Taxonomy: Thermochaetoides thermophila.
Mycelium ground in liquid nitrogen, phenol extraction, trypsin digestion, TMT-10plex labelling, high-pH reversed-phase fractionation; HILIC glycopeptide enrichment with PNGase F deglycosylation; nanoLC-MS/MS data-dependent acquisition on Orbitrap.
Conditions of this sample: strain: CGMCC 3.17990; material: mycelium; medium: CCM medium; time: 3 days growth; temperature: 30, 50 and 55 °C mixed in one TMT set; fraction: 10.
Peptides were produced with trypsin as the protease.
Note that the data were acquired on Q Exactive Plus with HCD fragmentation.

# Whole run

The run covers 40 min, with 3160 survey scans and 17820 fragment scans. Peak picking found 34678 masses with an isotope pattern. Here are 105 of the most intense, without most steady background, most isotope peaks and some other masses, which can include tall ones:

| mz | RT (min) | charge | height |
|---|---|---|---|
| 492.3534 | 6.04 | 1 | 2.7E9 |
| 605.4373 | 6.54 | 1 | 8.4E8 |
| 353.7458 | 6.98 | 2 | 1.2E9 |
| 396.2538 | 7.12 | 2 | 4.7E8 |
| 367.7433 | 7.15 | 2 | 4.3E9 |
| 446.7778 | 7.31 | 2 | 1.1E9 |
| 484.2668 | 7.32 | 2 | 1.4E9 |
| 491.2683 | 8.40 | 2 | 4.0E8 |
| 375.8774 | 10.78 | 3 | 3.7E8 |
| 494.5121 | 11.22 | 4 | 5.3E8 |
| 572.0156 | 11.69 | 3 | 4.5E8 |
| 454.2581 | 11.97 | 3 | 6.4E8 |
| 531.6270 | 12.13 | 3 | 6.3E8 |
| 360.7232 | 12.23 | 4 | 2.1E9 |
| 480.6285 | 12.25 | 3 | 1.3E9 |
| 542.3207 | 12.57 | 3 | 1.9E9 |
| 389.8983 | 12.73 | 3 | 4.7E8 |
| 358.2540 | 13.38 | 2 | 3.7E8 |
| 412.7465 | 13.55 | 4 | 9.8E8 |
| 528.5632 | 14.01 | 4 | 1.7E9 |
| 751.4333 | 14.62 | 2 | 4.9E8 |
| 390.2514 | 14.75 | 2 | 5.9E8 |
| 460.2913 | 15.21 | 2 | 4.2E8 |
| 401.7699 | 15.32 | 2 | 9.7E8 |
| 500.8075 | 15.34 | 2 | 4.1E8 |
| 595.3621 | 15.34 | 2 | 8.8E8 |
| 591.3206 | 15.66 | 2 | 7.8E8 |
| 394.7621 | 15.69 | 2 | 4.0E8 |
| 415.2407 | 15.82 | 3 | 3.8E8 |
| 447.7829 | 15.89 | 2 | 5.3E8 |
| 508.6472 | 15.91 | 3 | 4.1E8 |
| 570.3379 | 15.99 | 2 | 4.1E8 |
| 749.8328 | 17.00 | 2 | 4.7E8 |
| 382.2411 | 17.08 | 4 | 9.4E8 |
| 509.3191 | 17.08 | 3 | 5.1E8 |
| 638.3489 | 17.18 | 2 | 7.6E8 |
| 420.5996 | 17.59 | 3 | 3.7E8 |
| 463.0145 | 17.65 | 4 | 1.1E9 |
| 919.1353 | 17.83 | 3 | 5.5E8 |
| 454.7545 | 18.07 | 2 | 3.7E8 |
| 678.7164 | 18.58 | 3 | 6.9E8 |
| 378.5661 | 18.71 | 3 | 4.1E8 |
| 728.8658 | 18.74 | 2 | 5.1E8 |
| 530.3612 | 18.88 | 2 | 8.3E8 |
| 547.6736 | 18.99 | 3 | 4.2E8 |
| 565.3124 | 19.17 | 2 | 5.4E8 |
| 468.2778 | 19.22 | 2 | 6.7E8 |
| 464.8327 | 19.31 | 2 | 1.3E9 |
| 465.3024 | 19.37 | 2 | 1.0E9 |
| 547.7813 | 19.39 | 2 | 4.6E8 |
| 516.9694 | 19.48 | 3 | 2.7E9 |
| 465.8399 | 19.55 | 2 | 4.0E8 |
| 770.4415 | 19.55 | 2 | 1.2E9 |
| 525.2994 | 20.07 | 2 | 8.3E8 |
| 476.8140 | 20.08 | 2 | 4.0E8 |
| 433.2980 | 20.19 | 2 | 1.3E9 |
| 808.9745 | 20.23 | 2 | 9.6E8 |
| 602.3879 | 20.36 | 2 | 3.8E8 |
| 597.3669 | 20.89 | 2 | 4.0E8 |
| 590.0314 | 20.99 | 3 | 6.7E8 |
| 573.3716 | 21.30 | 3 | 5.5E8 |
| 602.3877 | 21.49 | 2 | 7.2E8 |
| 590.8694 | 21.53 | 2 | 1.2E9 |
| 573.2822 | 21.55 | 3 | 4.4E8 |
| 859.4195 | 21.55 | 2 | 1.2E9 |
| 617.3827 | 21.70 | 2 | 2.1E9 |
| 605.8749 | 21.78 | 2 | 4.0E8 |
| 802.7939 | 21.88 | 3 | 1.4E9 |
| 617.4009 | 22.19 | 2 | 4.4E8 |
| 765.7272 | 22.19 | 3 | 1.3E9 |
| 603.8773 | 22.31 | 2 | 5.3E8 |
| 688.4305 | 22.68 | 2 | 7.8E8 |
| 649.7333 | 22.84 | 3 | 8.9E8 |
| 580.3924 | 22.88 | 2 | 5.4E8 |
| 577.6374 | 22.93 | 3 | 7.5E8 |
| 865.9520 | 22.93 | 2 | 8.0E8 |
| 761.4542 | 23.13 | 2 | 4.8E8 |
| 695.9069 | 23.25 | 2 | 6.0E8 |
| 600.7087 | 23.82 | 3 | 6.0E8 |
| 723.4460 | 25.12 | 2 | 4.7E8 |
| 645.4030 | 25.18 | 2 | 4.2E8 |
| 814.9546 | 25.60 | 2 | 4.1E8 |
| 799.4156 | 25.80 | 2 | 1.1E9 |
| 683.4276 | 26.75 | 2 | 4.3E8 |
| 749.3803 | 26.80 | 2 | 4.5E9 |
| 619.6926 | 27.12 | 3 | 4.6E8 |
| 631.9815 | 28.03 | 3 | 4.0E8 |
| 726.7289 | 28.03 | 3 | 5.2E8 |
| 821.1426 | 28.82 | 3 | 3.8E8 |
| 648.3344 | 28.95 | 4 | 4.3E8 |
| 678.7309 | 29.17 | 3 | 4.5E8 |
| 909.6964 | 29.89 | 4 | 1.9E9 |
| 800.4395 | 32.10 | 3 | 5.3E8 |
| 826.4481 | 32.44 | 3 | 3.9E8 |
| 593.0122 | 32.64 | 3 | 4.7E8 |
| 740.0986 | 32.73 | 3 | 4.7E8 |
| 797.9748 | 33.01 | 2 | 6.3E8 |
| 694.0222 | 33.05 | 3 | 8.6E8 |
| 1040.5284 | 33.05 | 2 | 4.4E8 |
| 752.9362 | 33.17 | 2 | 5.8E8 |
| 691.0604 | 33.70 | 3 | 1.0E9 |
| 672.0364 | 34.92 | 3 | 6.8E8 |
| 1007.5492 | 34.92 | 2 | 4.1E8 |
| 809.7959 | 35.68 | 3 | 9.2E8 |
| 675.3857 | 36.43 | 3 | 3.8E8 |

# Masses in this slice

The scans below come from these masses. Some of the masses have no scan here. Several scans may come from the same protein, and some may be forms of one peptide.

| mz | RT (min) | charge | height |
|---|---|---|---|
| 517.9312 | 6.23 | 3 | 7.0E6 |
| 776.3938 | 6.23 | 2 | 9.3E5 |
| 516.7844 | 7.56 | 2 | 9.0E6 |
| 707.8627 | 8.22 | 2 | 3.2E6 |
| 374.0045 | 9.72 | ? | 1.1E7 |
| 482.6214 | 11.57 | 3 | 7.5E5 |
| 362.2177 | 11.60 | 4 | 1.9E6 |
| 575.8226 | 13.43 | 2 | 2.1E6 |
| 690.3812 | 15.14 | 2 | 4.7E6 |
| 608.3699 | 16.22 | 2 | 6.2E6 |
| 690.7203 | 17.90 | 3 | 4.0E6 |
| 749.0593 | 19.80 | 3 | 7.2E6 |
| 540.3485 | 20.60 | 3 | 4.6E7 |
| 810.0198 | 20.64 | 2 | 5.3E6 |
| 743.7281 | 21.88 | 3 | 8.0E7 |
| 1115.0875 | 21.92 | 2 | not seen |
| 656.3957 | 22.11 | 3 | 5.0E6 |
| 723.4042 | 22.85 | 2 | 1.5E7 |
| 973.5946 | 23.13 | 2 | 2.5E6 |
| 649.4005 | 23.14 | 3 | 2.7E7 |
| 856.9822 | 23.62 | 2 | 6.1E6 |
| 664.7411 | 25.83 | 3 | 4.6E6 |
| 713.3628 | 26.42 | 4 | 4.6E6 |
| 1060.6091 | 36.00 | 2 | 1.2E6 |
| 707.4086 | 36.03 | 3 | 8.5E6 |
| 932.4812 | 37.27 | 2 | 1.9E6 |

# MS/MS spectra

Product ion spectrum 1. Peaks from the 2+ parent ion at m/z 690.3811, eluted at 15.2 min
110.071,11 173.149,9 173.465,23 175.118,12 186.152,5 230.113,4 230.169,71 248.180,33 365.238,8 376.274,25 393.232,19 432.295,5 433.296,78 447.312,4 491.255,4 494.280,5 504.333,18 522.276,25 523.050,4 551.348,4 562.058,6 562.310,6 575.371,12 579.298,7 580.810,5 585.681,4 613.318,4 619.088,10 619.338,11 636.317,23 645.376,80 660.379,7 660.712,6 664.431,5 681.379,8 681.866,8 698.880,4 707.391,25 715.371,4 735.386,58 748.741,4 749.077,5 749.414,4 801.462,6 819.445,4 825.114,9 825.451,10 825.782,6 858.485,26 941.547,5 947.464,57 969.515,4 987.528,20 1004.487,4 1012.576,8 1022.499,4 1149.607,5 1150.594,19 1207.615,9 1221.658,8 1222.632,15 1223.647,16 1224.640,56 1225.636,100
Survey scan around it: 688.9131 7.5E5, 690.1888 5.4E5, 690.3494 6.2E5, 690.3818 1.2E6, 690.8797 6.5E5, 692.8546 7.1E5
Peak assignments:
645.376,y4
433.296,y2
230.169,whole tag
735.386,b5
947.464,b7
858.485,y7
522.276,b2
376.274,y1
707.391,a5
636.317,b4
987.528,y8
393.232,b1
681.866,precursor-NH3²⁺
365.238,a1
681.379,precursor-H2O²⁺
579.298,b3
801.462,y6
494.280,a2
969.515,y8-H2O
1004.487,b8
Likeliest peptide: (+229.16)-YEGGVPDGK(+229.16), probability 0.99
Protein: Phytocyanin domain-containing protein (CTHT_0036010, G0S736, Chaetomium thermophilum)

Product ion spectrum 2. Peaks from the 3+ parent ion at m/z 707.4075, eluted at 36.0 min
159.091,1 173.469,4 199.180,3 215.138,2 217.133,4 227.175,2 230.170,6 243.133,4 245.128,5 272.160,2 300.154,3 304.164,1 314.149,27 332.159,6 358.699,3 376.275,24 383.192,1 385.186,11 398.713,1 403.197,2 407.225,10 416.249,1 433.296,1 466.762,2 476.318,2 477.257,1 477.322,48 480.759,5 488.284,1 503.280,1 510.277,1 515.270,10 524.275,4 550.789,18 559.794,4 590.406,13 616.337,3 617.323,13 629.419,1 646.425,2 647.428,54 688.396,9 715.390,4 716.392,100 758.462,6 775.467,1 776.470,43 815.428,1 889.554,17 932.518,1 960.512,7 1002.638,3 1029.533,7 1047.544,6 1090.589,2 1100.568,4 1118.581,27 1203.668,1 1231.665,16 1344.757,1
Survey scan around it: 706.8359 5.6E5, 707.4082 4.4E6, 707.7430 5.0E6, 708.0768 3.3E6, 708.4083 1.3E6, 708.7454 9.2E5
Peak assignments:
716.392,b4
647.428,y4
477.322,y2
776.470,y5
1118.581,b8
314.149,internal PFS-H2O
376.275,y1
889.554,y6
1231.665,b9
617.323,b3
590.406,y3
688.396,a4
960.512,b6
1029.533,b7-H2O
1047.544,b7
230.170,whole tag
332.159,internal PFS
758.462,y5-H2O
245.128,internal PF
217.133,internal PF-CO
243.133,internal IE
1100.568,b8-H2O
300.154,internal IEG
199.180,internal LI-CO
1002.638,y7
215.138,internal IT
403.197,internal PFSA
227.175,internal LI
1090.589,a8
272.160,internal SAL
1344.757,b10
416.249,b1
159.091,imm(W)
629.419,y4-H2O
1203.668,a9
932.518,a6
503.280,b2
Likeliest peptide: (+229.16)-WSNVPFSALIEGITK(+229.16), probability 0.99
Protein: NADPH--cytochrome P450 reductase (cprA, G0S5R5, Chaetomium thermophilum)

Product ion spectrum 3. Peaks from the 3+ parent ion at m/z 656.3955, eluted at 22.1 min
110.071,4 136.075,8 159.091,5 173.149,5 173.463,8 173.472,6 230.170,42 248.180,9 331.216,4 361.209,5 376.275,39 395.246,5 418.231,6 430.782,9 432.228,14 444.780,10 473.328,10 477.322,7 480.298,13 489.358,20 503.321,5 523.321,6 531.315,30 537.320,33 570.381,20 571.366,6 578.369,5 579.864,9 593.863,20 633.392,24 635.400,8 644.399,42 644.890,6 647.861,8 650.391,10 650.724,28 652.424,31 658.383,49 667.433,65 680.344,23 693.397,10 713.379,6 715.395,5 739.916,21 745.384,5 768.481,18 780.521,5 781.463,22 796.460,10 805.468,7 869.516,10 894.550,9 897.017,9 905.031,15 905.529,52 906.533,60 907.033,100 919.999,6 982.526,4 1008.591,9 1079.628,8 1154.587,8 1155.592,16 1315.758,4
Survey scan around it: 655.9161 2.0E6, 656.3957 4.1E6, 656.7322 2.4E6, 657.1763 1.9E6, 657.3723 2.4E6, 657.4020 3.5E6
Peak assignments:
658.383,b8²⁺
230.170,whole tag
376.275,y1
537.320,b6²⁺
652.424,y3
531.315,y7-H2O²⁺
650.724,precursor-NH3³⁺
781.463,y4
739.916,b9²⁺
593.863,b7²⁺
489.358,y2
768.481,y9²⁺
432.228,b2
480.298,b5²⁺
444.780,b4²⁺
650.391,precursor-H2O³⁺
796.460,b10²⁺
894.550,y5
1008.591,y6
635.400,y3-NH3
136.075,imm(Y)
1079.628,y7
395.246,b3²⁺
1315.758,b8
Likeliest peptide: (+229.16)-SDK(+229.16)VANLEYLK(+229.16), probability 0.99
Protein: Eukaryotic translation initiation factor 3 subunit E (INT6, G0S383, Chaetomium thermophilum)

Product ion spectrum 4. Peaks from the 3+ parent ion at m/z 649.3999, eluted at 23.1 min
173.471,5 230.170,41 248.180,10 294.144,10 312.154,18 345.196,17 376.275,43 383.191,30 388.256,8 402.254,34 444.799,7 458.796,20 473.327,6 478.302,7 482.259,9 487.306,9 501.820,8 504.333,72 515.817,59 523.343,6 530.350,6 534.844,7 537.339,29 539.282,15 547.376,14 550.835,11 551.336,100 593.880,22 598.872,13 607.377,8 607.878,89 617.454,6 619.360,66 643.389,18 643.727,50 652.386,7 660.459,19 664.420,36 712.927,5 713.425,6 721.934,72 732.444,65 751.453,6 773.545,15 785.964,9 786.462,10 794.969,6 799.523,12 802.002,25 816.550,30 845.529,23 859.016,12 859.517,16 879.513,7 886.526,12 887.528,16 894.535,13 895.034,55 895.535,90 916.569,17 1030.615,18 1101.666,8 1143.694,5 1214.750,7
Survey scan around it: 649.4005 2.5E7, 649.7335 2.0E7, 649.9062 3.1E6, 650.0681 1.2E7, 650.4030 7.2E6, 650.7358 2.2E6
Peak assignments:
551.336,b6²⁺
607.878,b7²⁺
721.934,b9²⁺
504.333,y2
619.360,y3
732.444,y4
515.817,b5²⁺
643.727,precursor-NH3³⁺
376.275,y1
230.170,whole tag
664.420,b8²⁺
402.254,b3²⁺
845.529,y5
458.796,b4²⁺
598.872,b7-H2O²⁺
786.462,b10²⁺ M+1
487.306,y2-NH3
785.964,b10²⁺
1101.666,b6
1214.750,b7
713.425,b9-NH3²⁺
712.927,b9-H2O²⁺
1143.694,y8
Likeliest peptide: (+229.16)-SK(+229.16)EINALLDQK(+229.16), probability 0.99
Protein: NADPH--cytochrome P450 reductase (cprA, G0S5R5, Chaetomium thermophilum)

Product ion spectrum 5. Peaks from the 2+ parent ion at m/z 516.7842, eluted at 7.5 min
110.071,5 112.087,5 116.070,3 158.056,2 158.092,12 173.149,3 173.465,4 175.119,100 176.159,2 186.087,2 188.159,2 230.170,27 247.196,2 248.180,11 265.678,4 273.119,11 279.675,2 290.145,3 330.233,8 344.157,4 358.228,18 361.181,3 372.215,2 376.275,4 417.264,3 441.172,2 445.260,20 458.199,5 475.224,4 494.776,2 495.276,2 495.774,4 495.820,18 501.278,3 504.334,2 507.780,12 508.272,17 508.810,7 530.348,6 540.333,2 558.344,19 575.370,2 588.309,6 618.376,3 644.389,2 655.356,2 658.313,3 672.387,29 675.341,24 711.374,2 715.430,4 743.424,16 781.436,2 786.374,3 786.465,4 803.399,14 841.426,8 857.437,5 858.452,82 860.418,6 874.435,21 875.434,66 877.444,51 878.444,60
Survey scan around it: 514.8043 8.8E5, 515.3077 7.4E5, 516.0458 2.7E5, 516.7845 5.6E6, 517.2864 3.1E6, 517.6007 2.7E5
Peak assignments:
175.119,y1
858.452,b6
672.387,b4
230.170,whole tag
675.341,y6
445.260,b2
558.344,b3
358.228,b1
508.272,precursor-NH3²⁺
743.424,b5
507.780,precursor-H2O²⁺
158.092,y1-NH3
273.119,y2-NH3
330.233,a1
841.426,b6-NH3
530.348,a3
588.309,y5
458.199,y4-NH3
112.087,imm(R-NH3)
715.430,a5
475.224,y4
344.157,y3-NH3
290.145,y2
361.181,y3
417.264,a2
658.313,y6-NH3
540.333,b3-H2O
186.087,internal NA
655.356,b4-NH3
644.389,a4
Likeliest peptide: (+229.16)-QSINADR, probability 0.99
Protein: Uncharacterized protein (CTHT_0061270, G0SF96, Chaetomium thermophilum)

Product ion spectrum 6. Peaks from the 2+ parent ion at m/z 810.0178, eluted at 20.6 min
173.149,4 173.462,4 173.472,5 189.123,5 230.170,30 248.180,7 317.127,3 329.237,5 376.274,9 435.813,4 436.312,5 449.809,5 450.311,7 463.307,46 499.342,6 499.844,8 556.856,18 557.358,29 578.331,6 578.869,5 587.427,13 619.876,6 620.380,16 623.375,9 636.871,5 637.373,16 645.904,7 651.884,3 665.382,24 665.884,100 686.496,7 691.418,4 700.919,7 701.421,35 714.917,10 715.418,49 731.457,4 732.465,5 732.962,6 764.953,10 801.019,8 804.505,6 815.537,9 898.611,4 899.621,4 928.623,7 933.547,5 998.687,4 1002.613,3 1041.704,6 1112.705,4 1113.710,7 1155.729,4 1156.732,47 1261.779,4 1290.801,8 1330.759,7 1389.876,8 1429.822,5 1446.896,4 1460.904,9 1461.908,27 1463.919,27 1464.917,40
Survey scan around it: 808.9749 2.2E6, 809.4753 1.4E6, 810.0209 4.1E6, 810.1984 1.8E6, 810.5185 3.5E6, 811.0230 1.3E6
Peak assignments:
1156.732,b6
463.307,y2
230.170,whole tag
376.274,y1
815.537,b3
1290.801,y7
801.019,precursor-H2O²⁺
928.623,b4
686.496,b2
645.904,y7²⁺
578.331,y3
1041.704,b5
804.505,y5
578.869,b6²⁺
329.237,b1
933.547,y6
691.418,y4
Likeliest peptide: (+229.16)-VK(+229.16)ELIDSK(+229.16), probability 0.99
Protein: Eukaryotic translation initiation factor 3 subunit E (INT6, G0S383, Chaetomium thermophilum)

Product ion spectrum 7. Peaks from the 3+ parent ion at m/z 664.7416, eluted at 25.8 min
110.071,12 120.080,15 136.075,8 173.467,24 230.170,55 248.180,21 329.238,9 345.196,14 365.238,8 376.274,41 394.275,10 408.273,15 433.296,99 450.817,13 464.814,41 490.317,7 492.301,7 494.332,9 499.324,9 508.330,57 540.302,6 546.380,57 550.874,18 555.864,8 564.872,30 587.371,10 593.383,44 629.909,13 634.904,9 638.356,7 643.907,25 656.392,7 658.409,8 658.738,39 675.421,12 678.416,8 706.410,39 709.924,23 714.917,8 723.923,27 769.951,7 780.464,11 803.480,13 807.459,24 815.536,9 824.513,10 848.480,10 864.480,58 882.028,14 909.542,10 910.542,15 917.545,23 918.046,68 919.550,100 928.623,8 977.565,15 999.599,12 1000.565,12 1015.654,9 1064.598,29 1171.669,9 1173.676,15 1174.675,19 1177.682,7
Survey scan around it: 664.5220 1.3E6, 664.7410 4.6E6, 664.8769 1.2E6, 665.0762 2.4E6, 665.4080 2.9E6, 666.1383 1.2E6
Peak assignments:
433.296,y2
864.480,y6
508.330,b5²⁺
546.380,y3
230.170,whole tag
593.383,b7²⁺
376.274,y1
464.814,b4²⁺
658.738,precursor-H2O³⁺
706.410,y4
564.872,b6²⁺
1064.598,y8
723.923,b9²⁺
643.907,b8²⁺
807.459,y5
977.565,y7
408.273,b3²⁺
345.196,b1
780.464,b10²⁺
824.513,y11²⁺
634.904,b8-H2O²⁺
1015.654,b5
499.324,b5-H2O²⁺
815.536,b3
928.623,b4
714.917,b9-H2O²⁺
555.864,b6-H2O²⁺
1177.682,y9
Likeliest peptide: (+229.16)-DK(+229.16)LLSLGTC(+57.02)LGK(+229.16), probability 0.99
Protein: 60S ribosome subunit biogenesis protein NIP7 (CTHT_0022410, G0S435, Chaetomium thermophilum)

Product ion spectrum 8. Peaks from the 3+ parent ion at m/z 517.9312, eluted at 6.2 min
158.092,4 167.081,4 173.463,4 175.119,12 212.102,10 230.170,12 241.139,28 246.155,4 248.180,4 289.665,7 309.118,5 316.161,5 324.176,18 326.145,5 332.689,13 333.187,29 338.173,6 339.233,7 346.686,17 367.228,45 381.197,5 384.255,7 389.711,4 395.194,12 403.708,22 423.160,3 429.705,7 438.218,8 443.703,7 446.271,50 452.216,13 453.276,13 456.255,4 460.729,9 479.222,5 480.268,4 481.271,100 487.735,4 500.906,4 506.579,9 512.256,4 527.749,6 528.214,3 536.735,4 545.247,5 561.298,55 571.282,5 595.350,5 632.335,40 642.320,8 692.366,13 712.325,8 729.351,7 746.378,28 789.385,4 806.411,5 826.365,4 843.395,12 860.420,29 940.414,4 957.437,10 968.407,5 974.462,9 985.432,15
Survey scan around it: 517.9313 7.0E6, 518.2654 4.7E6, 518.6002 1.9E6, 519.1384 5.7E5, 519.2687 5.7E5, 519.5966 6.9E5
Peak assignments:
481.271,b2
561.298,y5
446.271,y4
367.228,b1
632.335,y6
860.420,y8
333.187,y3
746.378,y7
241.139,b2²⁺
403.708,b5²⁺
346.686,b4²⁺
452.216,b6-NH3²⁺
692.366,b4
453.276,a2
843.395,y8-NH3
395.194,b5-NH3²⁺
230.170,whole tag
175.119,y1
212.102,internal NP
957.437,y9-NH3
974.462,y9
460.729,b6²⁺
289.665,b3²⁺
729.351,y7-NH3
339.233,a1
527.749,y10-NH3²⁺
338.173,b4-NH3²⁺
545.247,b8-NH3²⁺
316.161,y3-NH3
479.222,y9-NH3²⁺
806.411,b5
326.145,internal NPN
789.385,b5-NH3
512.256,precursor-NH3³⁺
246.155,y2
158.092,y1-NH3
487.735,y9²⁺
Likeliest peptide: (+229.16)-HNPNNNADISAR, probability 0.99
Protein: C3H1-type domain-containing protein (CTHT_0018490, G0S2U2, Chaetomium thermophilum)

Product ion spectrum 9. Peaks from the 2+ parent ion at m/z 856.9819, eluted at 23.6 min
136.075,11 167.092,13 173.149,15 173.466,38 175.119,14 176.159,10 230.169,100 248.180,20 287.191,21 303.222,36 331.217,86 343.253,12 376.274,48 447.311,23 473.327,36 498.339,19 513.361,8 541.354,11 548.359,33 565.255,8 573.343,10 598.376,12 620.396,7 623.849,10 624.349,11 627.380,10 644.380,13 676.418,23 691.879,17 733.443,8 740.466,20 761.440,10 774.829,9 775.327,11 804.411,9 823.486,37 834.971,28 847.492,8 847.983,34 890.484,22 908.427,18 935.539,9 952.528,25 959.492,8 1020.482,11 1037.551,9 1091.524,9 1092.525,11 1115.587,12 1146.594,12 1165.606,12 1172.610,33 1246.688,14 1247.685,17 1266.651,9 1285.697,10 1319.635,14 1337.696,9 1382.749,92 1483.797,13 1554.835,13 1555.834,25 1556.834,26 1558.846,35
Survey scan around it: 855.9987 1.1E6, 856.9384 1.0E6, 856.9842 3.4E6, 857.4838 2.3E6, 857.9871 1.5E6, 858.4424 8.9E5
Peak assignments:
230.169,whole tag
1382.749,y10
331.217,b1
376.274,y1
823.486,y5
303.222,a1
847.983,precursor-H2O²⁺
1172.610,y8
548.359,y3
952.528,y6
447.311,y2
676.418,y4
890.484,b6
691.879,y10²⁺
1115.587,y7
598.376,b4
1165.606,b8
541.354,b3
136.075,imm(Y)
761.440,b5
1285.697,y9
1337.696,b10
1266.651,b9
1037.551,b7
513.361,a3
733.443,a5
Likeliest peptide: (+229.16)-TPLGYEFQTAK(+229.16), probability 0.99
Protein: uracil phosphoribosyltransferase (CTHT_0026710, G0S6M2, Chaetomium thermophilum)

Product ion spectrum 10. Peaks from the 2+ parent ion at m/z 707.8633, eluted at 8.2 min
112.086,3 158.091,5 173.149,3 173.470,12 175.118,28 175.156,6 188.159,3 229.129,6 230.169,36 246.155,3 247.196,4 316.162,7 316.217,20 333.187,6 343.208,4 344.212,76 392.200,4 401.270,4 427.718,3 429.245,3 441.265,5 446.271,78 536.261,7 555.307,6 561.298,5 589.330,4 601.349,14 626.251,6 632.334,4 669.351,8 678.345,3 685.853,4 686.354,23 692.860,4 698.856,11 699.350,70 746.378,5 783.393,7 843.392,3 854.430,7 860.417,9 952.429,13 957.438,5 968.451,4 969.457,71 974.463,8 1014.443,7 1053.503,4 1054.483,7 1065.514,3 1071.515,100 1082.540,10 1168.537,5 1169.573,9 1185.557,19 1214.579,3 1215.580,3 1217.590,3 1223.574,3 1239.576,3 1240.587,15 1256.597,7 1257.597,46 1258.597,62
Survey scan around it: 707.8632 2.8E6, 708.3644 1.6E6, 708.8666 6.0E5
Against scan 8, the neutral mass is about 137.06 Da lighter. Recurring here: scan 8's y2, y3, y4, y5, y6, y7, y8 and y9. Moved by the same mass: scan 8's b2 to 344.212 (b1 here), b4 to 555.307 (b3 here), b5 to 669.351 (b4 here).
Peak assignments:
1071.515,y10
446.271,y4
344.212,b1
969.457,b7
699.350,precursor-NH3²⁺
230.169,whole tag
175.118,y1
316.217,a1
952.429,b7-NH3
698.856,precursor-H2O²⁺
1082.540,b8
1169.573,b9
860.417,y8
669.351,b4
974.463,y9
854.430,b6
1054.483,y10-NH3
783.393,b5
316.162,y3-NH3
536.261,y10²⁺
333.187,y3
555.307,b3
626.251,internal PNNNAD
229.129,y2-NH3
158.091,y1-NH3
746.378,y7
957.438,y9-NH3
441.265,b2
561.298,y5
1053.503,y10-H2O
632.334,y6
429.245,y4-NH3
1223.574,b10-NH3
246.155,y2
843.392,y8-NH3
1065.514,b8-NH3
112.086,imm(R-NH3)
Likeliest peptide: (+229.16)-NPNNNADISAR, probability 0.99
Protein: C3H1-type domain-containing protein (CTHT_0018490, G0S2U2, Chaetomium thermophilum)

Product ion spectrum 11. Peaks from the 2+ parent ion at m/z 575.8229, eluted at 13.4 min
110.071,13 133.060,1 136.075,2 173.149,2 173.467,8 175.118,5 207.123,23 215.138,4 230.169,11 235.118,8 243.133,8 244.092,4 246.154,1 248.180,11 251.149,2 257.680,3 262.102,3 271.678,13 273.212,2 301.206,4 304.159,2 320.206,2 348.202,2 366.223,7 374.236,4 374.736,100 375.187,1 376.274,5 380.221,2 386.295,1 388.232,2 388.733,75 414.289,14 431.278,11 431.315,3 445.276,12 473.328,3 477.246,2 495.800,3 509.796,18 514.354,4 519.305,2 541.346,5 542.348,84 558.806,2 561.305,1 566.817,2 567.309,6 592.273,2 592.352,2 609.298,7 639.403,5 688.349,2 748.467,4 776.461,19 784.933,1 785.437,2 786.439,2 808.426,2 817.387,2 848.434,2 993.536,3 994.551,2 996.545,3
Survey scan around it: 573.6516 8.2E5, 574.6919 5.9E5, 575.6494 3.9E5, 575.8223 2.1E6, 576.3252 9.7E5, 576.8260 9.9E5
Peak assignments:
542.348,b3
388.733,b5²⁺
207.123,internal PH-CO
776.461,b5
509.796,b7²⁺
414.289,b2
110.071,imm(H)
445.276,b6²⁺
230.169,whole tag
235.118,internal PH
243.133,internal IE
609.298,y5
567.309,precursor-NH3²⁺
639.403,b4
748.467,a5
514.354,a3
301.206,b1
244.092,y2-H2O
215.138,internal IE-CO
262.102,y2
477.246,internal PHIE
566.817,precursor-H2O²⁺
348.202,internal PHI
251.149,internal HI
380.221,b5-NH3²⁺
273.212,a1
592.273,y5-NH3
386.295,a2
133.060,y1
375.187,y3
Likeliest peptide: (+229.16)-ALQPHIEN, probability 0.99
Protein: Glucoamylase (CTHT_0020730, G0S3E5, Chaetomium thermophilum)

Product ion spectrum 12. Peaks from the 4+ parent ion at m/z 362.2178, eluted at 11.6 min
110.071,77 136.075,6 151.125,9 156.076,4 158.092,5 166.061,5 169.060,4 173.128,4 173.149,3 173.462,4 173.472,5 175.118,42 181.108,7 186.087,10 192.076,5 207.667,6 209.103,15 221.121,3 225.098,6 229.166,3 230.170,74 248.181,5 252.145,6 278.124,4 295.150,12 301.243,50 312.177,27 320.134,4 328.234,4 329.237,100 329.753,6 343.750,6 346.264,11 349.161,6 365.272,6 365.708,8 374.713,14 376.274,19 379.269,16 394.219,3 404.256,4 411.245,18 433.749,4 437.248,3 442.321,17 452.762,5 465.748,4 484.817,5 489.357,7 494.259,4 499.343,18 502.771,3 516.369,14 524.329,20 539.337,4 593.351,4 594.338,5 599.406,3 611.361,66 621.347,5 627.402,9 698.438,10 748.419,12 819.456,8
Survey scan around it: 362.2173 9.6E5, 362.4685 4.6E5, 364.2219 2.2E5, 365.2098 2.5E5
Peak assignments:
329.237,b1
110.071,imm(H)
230.170,whole tag
611.361,y5
301.243,a1
175.118,y1
312.177,y2
524.329,y4
499.343,b3
411.245,y3
442.321,b2
209.103,internal AH
374.713,y6²⁺
295.150,y2-NH3
748.419,y6
186.087,internal GQ
698.438,b5
627.402,b4
819.456,y7
365.708,y6-H2O²⁺
181.108,internal AH-CO
225.098,internal HS
452.762,b7-H2O²⁺
158.092,y1-NH3
594.338,y5-NH3
465.748,y8-NH3²⁺
494.259,y9-NH3²⁺
593.351,y5-H2O
599.406,a4
437.248,internal HSLV
502.771,y9²⁺
394.219,y3-NH3
Likeliest peptide: (+229.16)-VIGQAHSLVHR, probability 0.99
Protein: UPF0045 protein ECM15-like protein (CTHT_0024790, G0S5M4, Chaetomium thermophilum)

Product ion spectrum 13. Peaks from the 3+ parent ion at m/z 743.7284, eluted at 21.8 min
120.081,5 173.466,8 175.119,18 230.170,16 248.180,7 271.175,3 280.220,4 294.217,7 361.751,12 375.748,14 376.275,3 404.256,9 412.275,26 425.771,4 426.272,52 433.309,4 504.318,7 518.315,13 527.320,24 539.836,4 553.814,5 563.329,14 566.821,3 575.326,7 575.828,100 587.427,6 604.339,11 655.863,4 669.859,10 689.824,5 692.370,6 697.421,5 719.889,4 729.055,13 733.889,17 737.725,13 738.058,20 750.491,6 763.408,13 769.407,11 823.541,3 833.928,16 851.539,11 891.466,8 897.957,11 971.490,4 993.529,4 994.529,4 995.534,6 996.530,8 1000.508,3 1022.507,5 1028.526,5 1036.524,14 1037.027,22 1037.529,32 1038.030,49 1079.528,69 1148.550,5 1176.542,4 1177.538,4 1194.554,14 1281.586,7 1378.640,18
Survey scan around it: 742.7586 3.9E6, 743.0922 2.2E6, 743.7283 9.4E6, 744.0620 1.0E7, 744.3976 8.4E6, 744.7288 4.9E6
Peak assignments:
575.828,b6²⁺
1079.528,y9
426.272,b3²⁺
738.058,precursor-NH3³⁺
1378.640,y12
175.119,y1
733.889,b9²⁺
833.928,b11²⁺
230.170,whole tag
1194.554,y10
375.748,b2²⁺
563.329,y4
763.408,y6
737.725,precursor-H2O³⁺
518.315,b5²⁺
769.407,b10²⁺
604.339,b7²⁺
851.539,b3
897.957,b12²⁺
669.859,b8²⁺
891.466,y7
294.217,b1²⁺
1281.586,y11
692.370,y5
587.427,b1
750.491,b2
689.824,y12²⁺
120.081,imm(F)
1022.507,y8
1177.538,y10-NH3
1176.542,y10-H2O
971.490,b13²⁺
823.541,a3
271.175,y2-NH3
566.821,b6-H2O²⁺
Likeliest peptide: (+229.16)-K(+229.16)YTPSN(+0.98)GMQAEQFLR, probability 0.99
Protein: Glucoamylase (CTHT_0020730, G0S3E5, Chaetomium thermophilum)

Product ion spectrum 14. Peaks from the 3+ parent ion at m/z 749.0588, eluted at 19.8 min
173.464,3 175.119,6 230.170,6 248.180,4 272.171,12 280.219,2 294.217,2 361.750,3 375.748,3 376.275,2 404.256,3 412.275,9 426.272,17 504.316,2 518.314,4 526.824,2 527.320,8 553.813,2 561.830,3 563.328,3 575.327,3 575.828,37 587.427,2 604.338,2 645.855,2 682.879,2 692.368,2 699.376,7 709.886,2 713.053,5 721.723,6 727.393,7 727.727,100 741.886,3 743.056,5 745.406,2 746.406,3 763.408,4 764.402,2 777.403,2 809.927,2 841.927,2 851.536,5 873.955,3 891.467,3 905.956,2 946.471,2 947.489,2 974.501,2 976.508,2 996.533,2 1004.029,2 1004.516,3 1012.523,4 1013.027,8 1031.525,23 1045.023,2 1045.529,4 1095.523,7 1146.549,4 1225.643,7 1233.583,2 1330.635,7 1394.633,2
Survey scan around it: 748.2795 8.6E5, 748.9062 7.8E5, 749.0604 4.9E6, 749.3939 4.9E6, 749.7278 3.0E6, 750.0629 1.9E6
Relative to scan 13, this peptide measures about 15.99 Da heavier. The peaks in common include scan 13's b5²⁺, b6²⁺, b7²⁺, y1, y4, y5, y6 and y7. Moved by the same mass, divided by the ion's charge: that scan's b9²⁺ to 741.886, b10²⁺ to 777.403, b11²⁺ to 841.927, b12²⁺ to 905.956, y9 to 1095.523.
Peak assignments:
727.727,precursor-CH4SO³⁺
575.828,b6²⁺
1031.525,y9-CH4SO
426.272,b3²⁺
1330.635,y12-CH4SO
1095.523,y9
175.119,y1
230.170,whole tag
851.536,b3
743.056,precursor-H2O³⁺
763.408,y6
518.314,b5²⁺
1146.549,y10-CH4SO
563.328,y4
375.748,b2²⁺
891.467,y7
741.886,b9²⁺
604.338,b7²⁺
692.368,y5
294.217,b1²⁺
777.403,b10²⁺
1394.633,y12
974.501,y8-CH4SO
1233.583,y11-CH4SO
905.956,b12²⁺
841.927,b11²⁺
587.427,b1
Likeliest peptide: (+229.16)-K(+229.16)YTPSN(+0.98)GM(+15.99)QAEQFLR, probability 0.99
Protein: Glucoamylase (CTHT_0020730, G0S3E5, Chaetomium thermophilum)

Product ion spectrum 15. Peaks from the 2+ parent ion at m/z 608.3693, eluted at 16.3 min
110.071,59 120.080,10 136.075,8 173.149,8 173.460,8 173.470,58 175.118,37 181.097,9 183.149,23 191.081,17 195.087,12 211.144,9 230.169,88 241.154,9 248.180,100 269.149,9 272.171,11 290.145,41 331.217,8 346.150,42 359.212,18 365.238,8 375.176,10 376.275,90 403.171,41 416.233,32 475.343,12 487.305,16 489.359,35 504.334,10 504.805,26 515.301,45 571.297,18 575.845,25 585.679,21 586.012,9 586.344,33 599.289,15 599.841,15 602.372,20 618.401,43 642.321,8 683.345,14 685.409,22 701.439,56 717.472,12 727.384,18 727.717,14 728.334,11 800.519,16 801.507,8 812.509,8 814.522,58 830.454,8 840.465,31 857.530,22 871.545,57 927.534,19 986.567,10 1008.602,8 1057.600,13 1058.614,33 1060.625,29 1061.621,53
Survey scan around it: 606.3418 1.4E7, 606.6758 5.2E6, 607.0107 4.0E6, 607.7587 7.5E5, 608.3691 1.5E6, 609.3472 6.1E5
Peak assignments: none
Likeliest peptide: no reliable match

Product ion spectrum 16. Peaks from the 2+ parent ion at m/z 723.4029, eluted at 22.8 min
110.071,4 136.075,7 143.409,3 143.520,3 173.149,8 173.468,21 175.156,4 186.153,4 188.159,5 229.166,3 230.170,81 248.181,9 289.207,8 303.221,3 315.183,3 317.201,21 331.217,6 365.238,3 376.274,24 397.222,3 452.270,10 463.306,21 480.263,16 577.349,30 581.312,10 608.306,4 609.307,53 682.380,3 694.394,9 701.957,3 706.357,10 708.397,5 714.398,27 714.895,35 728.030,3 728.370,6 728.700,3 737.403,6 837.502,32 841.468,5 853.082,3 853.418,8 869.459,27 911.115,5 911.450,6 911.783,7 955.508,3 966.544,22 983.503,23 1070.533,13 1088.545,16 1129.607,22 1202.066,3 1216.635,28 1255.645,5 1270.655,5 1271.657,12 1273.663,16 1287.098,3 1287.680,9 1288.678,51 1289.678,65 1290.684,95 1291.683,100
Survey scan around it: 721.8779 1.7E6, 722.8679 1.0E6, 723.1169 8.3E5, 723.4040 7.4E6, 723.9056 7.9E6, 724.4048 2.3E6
Peak assignments:
230.170,whole tag
609.307,b3
714.895,precursor-NH3²⁺
837.502,y5
577.349,y3
869.459,b5
714.398,precursor-H2O²⁺
376.274,y1
983.503,b6
1129.607,y7
966.544,y6
463.306,y2
317.201,b1
480.263,b2
1070.533,b7
581.312,a3
452.270,a2
289.207,a1
136.075,imm(Y)
841.468,a5
955.508,a6
Likeliest peptide: (+229.16)-SYELFNSK(+229.16), probability 0.99
Protein: NADPH--cytochrome P450 reductase (cprA, G0S5R5, Chaetomium thermophilum)

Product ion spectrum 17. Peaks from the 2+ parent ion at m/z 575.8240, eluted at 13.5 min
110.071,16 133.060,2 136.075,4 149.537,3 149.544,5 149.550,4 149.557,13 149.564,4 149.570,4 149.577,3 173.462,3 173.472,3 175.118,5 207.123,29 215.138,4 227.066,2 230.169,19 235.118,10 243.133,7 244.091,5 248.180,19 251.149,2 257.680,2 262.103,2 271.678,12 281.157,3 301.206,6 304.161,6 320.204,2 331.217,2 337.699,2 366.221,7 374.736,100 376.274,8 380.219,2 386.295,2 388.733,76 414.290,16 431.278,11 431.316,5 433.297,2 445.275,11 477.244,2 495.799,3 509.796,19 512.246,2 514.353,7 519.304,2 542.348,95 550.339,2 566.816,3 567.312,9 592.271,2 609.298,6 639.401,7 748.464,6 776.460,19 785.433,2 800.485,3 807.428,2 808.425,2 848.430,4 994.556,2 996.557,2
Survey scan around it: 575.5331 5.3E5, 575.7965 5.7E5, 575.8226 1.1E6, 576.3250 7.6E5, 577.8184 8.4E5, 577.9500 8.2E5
Same precursor as scan 11 and at about the same time. The peaks in common include that scan's b4, b5, b5²⁺, b6²⁺, b7²⁺, y1, y2 and y5.
Peak assignments:
542.348,b3
388.733,b5²⁺
207.123,internal PH-CO
230.169,whole tag
776.460,b5
509.796,b7²⁺
110.071,imm(H)
414.290,b2
445.275,b6²⁺
235.118,internal PH
567.312,precursor-NH3²⁺
243.133,internal IE
514.353,a3
639.401,b4
748.464,a5
301.206,b1
609.298,y5
244.091,y2-H2O
215.138,internal IE-CO
566.816,precursor-H2O²⁺
133.060,y1
251.149,internal HI
386.295,a2
512.246,y4
477.244,internal PHIE
592.271,y5-NH3
262.103,y2
380.219,b5-NH3²⁺
Likeliest peptide: (+229.16)-ALQPHIEN, probability 0.99
Protein: Glucoamylase (CTHT_0020730, G0S3E5, Chaetomium thermophilum)

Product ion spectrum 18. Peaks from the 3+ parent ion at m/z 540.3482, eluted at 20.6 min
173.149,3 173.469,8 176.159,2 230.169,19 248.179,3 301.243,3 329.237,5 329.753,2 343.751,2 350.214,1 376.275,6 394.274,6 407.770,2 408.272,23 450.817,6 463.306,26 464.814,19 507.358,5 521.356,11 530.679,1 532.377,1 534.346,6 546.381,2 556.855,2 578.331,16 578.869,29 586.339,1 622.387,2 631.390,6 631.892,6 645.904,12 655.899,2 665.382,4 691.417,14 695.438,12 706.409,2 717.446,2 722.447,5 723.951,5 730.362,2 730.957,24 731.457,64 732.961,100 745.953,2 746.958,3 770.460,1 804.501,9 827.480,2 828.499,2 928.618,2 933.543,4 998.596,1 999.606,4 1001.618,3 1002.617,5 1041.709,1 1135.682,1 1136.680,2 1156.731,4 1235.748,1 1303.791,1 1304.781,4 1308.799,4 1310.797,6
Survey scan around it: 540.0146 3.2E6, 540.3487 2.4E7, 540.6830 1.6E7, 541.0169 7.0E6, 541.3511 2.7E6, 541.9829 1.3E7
Same neutral mass as scan 6, at another charge and at about the same time. Recurring here: scan 6's b6²⁺, y1, y2, y3, y4, y5, y6 and y7²⁺.
Peak assignments:
578.869,b6²⁺
463.306,y2
408.272,b3²⁺
464.814,b4²⁺
230.169,whole tag
578.331,y3
691.417,y4
645.904,y7²⁺
521.356,b5²⁺
804.501,y5
376.275,y1
534.346,precursor-H2O³⁺
329.237,b1
933.543,y6
1156.731,b6
301.243,a1
343.751,b2²⁺
928.618,b4
622.387,b7²⁺
1041.709,b5
Likeliest peptide: (+229.16)-VK(+229.16)ELIDSK(+229.16), probability 0.99
Protein: Eukaryotic translation initiation factor 3 subunit E (INT6, G0S383, Chaetomium thermophilum)

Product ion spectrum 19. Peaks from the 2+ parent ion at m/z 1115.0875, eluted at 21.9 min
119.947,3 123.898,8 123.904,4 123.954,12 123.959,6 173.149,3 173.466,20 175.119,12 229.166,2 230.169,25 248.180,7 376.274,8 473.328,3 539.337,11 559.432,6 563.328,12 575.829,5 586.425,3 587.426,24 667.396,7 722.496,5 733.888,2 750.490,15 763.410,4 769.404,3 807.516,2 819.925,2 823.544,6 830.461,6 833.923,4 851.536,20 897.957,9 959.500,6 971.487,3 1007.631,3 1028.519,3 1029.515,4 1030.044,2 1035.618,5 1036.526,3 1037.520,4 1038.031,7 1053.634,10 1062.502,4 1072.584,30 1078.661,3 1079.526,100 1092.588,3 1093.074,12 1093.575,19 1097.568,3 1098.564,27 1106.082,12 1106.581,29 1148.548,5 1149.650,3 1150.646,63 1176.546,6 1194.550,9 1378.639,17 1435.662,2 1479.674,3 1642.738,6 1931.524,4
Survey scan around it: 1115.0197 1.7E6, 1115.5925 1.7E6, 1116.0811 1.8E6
Same neutral mass as scan 13, at another charge and at about the same time. The peaks in common include that scan's b12²⁺, b13²⁺, y1, y4, y6, y9, y10 and y12.
Peak assignments:
1079.526,y9
1150.646,b6
1106.581,precursor-NH3²⁺
230.169,whole tag
587.426,b1
851.536,b3
1378.639,y12
750.490,b2
563.328,y4
175.119,y1
1106.082,precursor-H2O²⁺
897.957,b12²⁺
1194.550,y10
1176.546,y10-H2O
1642.738,y14
559.432,a1
823.544,a3
1035.618,b5
722.496,a2
763.410,y6
833.923,b11²⁺
1062.502,y9-NH3
769.404,b10²⁺
1479.674,y13
971.487,b13²⁺
1007.631,a5
733.888,b9²⁺
Likeliest peptide: (+229.16)-K(+229.16)YTPSN(+0.98)GMQAEQFLR, probability 0.99
Protein: Glucoamylase (CTHT_0020730, G0S3E5, Chaetomium thermophilum)

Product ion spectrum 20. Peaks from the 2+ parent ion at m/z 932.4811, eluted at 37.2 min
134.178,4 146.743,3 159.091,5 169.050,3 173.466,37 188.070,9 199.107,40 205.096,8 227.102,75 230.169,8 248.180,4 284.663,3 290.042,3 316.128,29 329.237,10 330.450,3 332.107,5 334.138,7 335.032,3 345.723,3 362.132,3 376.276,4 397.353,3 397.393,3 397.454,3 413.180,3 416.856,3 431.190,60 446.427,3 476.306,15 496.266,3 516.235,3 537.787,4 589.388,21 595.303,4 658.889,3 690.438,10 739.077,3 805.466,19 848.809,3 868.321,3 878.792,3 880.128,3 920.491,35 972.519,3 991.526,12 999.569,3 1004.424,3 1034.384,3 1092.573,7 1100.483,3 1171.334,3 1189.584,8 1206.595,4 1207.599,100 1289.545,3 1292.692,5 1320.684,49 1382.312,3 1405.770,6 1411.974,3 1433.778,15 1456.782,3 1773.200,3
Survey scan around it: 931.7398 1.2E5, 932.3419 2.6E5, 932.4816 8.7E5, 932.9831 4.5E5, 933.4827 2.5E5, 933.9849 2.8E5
Peak assignments: none
Likeliest peptide: unknown

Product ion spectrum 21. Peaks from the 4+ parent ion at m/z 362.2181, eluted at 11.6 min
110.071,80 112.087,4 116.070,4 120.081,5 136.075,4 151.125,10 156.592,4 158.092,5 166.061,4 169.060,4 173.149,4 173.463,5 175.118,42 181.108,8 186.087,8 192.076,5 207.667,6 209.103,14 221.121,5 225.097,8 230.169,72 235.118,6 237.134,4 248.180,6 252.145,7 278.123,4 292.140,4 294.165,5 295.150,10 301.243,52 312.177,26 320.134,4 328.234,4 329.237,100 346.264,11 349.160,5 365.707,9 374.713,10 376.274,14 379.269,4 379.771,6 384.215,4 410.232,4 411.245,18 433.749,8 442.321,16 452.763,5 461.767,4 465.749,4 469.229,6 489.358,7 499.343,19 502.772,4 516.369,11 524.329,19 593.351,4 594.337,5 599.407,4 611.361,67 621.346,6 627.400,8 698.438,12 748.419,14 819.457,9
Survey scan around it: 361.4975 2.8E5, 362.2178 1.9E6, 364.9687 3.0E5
The same precursor as scan 12 and at about the same time. Shared peaks include that scan's y2, y3, y4, y5, y6, y6²⁺, y7 and y9²⁺.
Peak assignments:
329.237,b1
110.071,imm(H)
230.169,whole tag
611.361,y5
301.243,a1
175.118,y1
312.177,y2
499.343,b3
524.329,y4
411.245,y3
442.321,b2
748.419,y6
209.103,internal AH
698.438,b5
295.150,y2-NH3
374.713,y6²⁺
819.457,y7
365.707,y6-H2O²⁺
186.087,internal GQ
627.400,b4
181.108,internal AH-CO
225.097,internal HS
594.337,y5-NH3
158.092,y1-NH3
294.165,y2-H2O
452.763,b7-H2O²⁺
237.134,internal VH
465.749,y8-NH3²⁺
410.232,y7²⁺
593.351,y5-H2O
599.407,a4
156.592,y2²⁺
502.772,y9²⁺
461.767,b7²⁺
112.087,imm(R-NH3)
Likeliest peptide: (+229.16)-VIGQAHSLVHR, probability 0.99
Protein: UPF0045 protein ECM15-like protein (CTHT_0024790, G0S5M4, Chaetomium thermophilum)

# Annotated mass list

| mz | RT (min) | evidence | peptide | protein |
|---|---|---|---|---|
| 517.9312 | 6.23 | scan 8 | (+229.16)-HNPNNNADISAR | C3H1-type domain-containing protein (G0S2U2) |
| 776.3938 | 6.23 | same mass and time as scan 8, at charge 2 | (+229.16)-HNPNNNADISAR | C3H1-type domain-containing protein (G0S2U2) |
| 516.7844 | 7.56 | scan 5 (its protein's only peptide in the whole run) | (+229.16)-QSINADR | Uncharacterized protein (G0SF96) (rests on one peptide) |
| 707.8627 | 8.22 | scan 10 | (+229.16)-NPNNNADISAR | C3H1-type domain-containing protein (G0S2U2) |
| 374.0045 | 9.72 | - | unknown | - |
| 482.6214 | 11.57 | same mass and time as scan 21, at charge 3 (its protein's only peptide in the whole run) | (+229.16)-VIGQAHSLVHR | UPF0045 protein ECM15-like protein (G0S5M4) (rests on one peptide) |
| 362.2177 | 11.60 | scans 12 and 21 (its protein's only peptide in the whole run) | (+229.16)-VIGQAHSLVHR | UPF0045 protein ECM15-like protein (G0S5M4) (rests on one peptide) |
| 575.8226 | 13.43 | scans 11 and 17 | (+229.16)-ALQPHIEN | Glucoamylase (G0S3E5) |
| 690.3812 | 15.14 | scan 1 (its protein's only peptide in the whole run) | (+229.16)-YEGGVPDGK(+229.16) | Phytocyanin domain-containing protein (G0S736) (rests on one peptide) |
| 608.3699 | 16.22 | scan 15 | unknown | - |
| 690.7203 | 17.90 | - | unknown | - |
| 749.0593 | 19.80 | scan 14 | (+229.16)-K(+229.16)YTPSN(+0.98)GM(+15.99)QAEQFLR | Glucoamylase (G0S3E5) |
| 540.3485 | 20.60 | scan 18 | (+229.16)-VK(+229.16)ELIDSK(+229.16) | INT6 |
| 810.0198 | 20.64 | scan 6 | (+229.16)-VK(+229.16)ELIDSK(+229.16) | INT6 |
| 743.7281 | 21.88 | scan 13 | (+229.16)-K(+229.16)YTPSN(+0.98)GMQAEQFLR | Glucoamylase (G0S3E5) |
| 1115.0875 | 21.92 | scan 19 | (+229.16)-K(+229.16)YTPSN(+0.98)GMQAEQFLR | Glucoamylase (G0S3E5) |
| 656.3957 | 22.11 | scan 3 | (+229.16)-SDK(+229.16)VANLEYLK(+229.16) | INT6 |
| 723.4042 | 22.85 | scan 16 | (+229.16)-SYELFNSK(+229.16) | cprA |
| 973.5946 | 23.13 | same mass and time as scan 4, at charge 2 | (+229.16)-SK(+229.16)EINALLDQK(+229.16) | cprA |
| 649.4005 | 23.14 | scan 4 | (+229.16)-SK(+229.16)EINALLDQK(+229.16) | cprA |
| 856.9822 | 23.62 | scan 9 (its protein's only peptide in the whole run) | (+229.16)-TPLGYEFQTAK(+229.16) | uracil phosphoribosyltransferase (G0S6M2) (rests on one peptide) |
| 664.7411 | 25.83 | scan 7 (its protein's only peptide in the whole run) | (+229.16)-DK(+229.16)LLSLGTC(+57.02)LGK(+229.16) | 60S ribosome subunit biogenesis protein NIP7 (G0S435) (rests on one peptide) |
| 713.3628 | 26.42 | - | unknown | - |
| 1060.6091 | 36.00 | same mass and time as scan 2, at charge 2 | (+229.16)-WSNVPFSALIEGITK(+229.16) | cprA |
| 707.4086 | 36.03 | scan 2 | (+229.16)-WSNVPFSALIEGITK(+229.16) | cprA |
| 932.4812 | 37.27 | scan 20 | unknown | - |

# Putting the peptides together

- Scans 2, 4 and 16: 3 peptides of NADPH--cytochrome P450 reductase (cprA, G0S5R5, Chaetomium thermophilum). These scans cover residues 398-405, 545-559 and 743-753 of its 806 residues.
- Scans 3, 6 and 18: 2 peptides of Eukaryotic translation initiation factor 3 subunit E (INT6, G0S383, Chaetomium thermophilum). These scans cover residues 128-138 and 211-218 of its 446 residues.
- Scans 8 and 10: 2 peptides of C3H1-type domain-containing protein (CTHT_0018490, G0S2U2, Chaetomium thermophilum). These scans cover residues 19-30 of its 162 residues.
- Scans 11, 13, 14, 17 and 19: 2 peptides of Glucoamylase (CTHT_0020730, G0S3E5, Chaetomium thermophilum). These scans cover residues 130-137 and 454-468 of its 663 residues.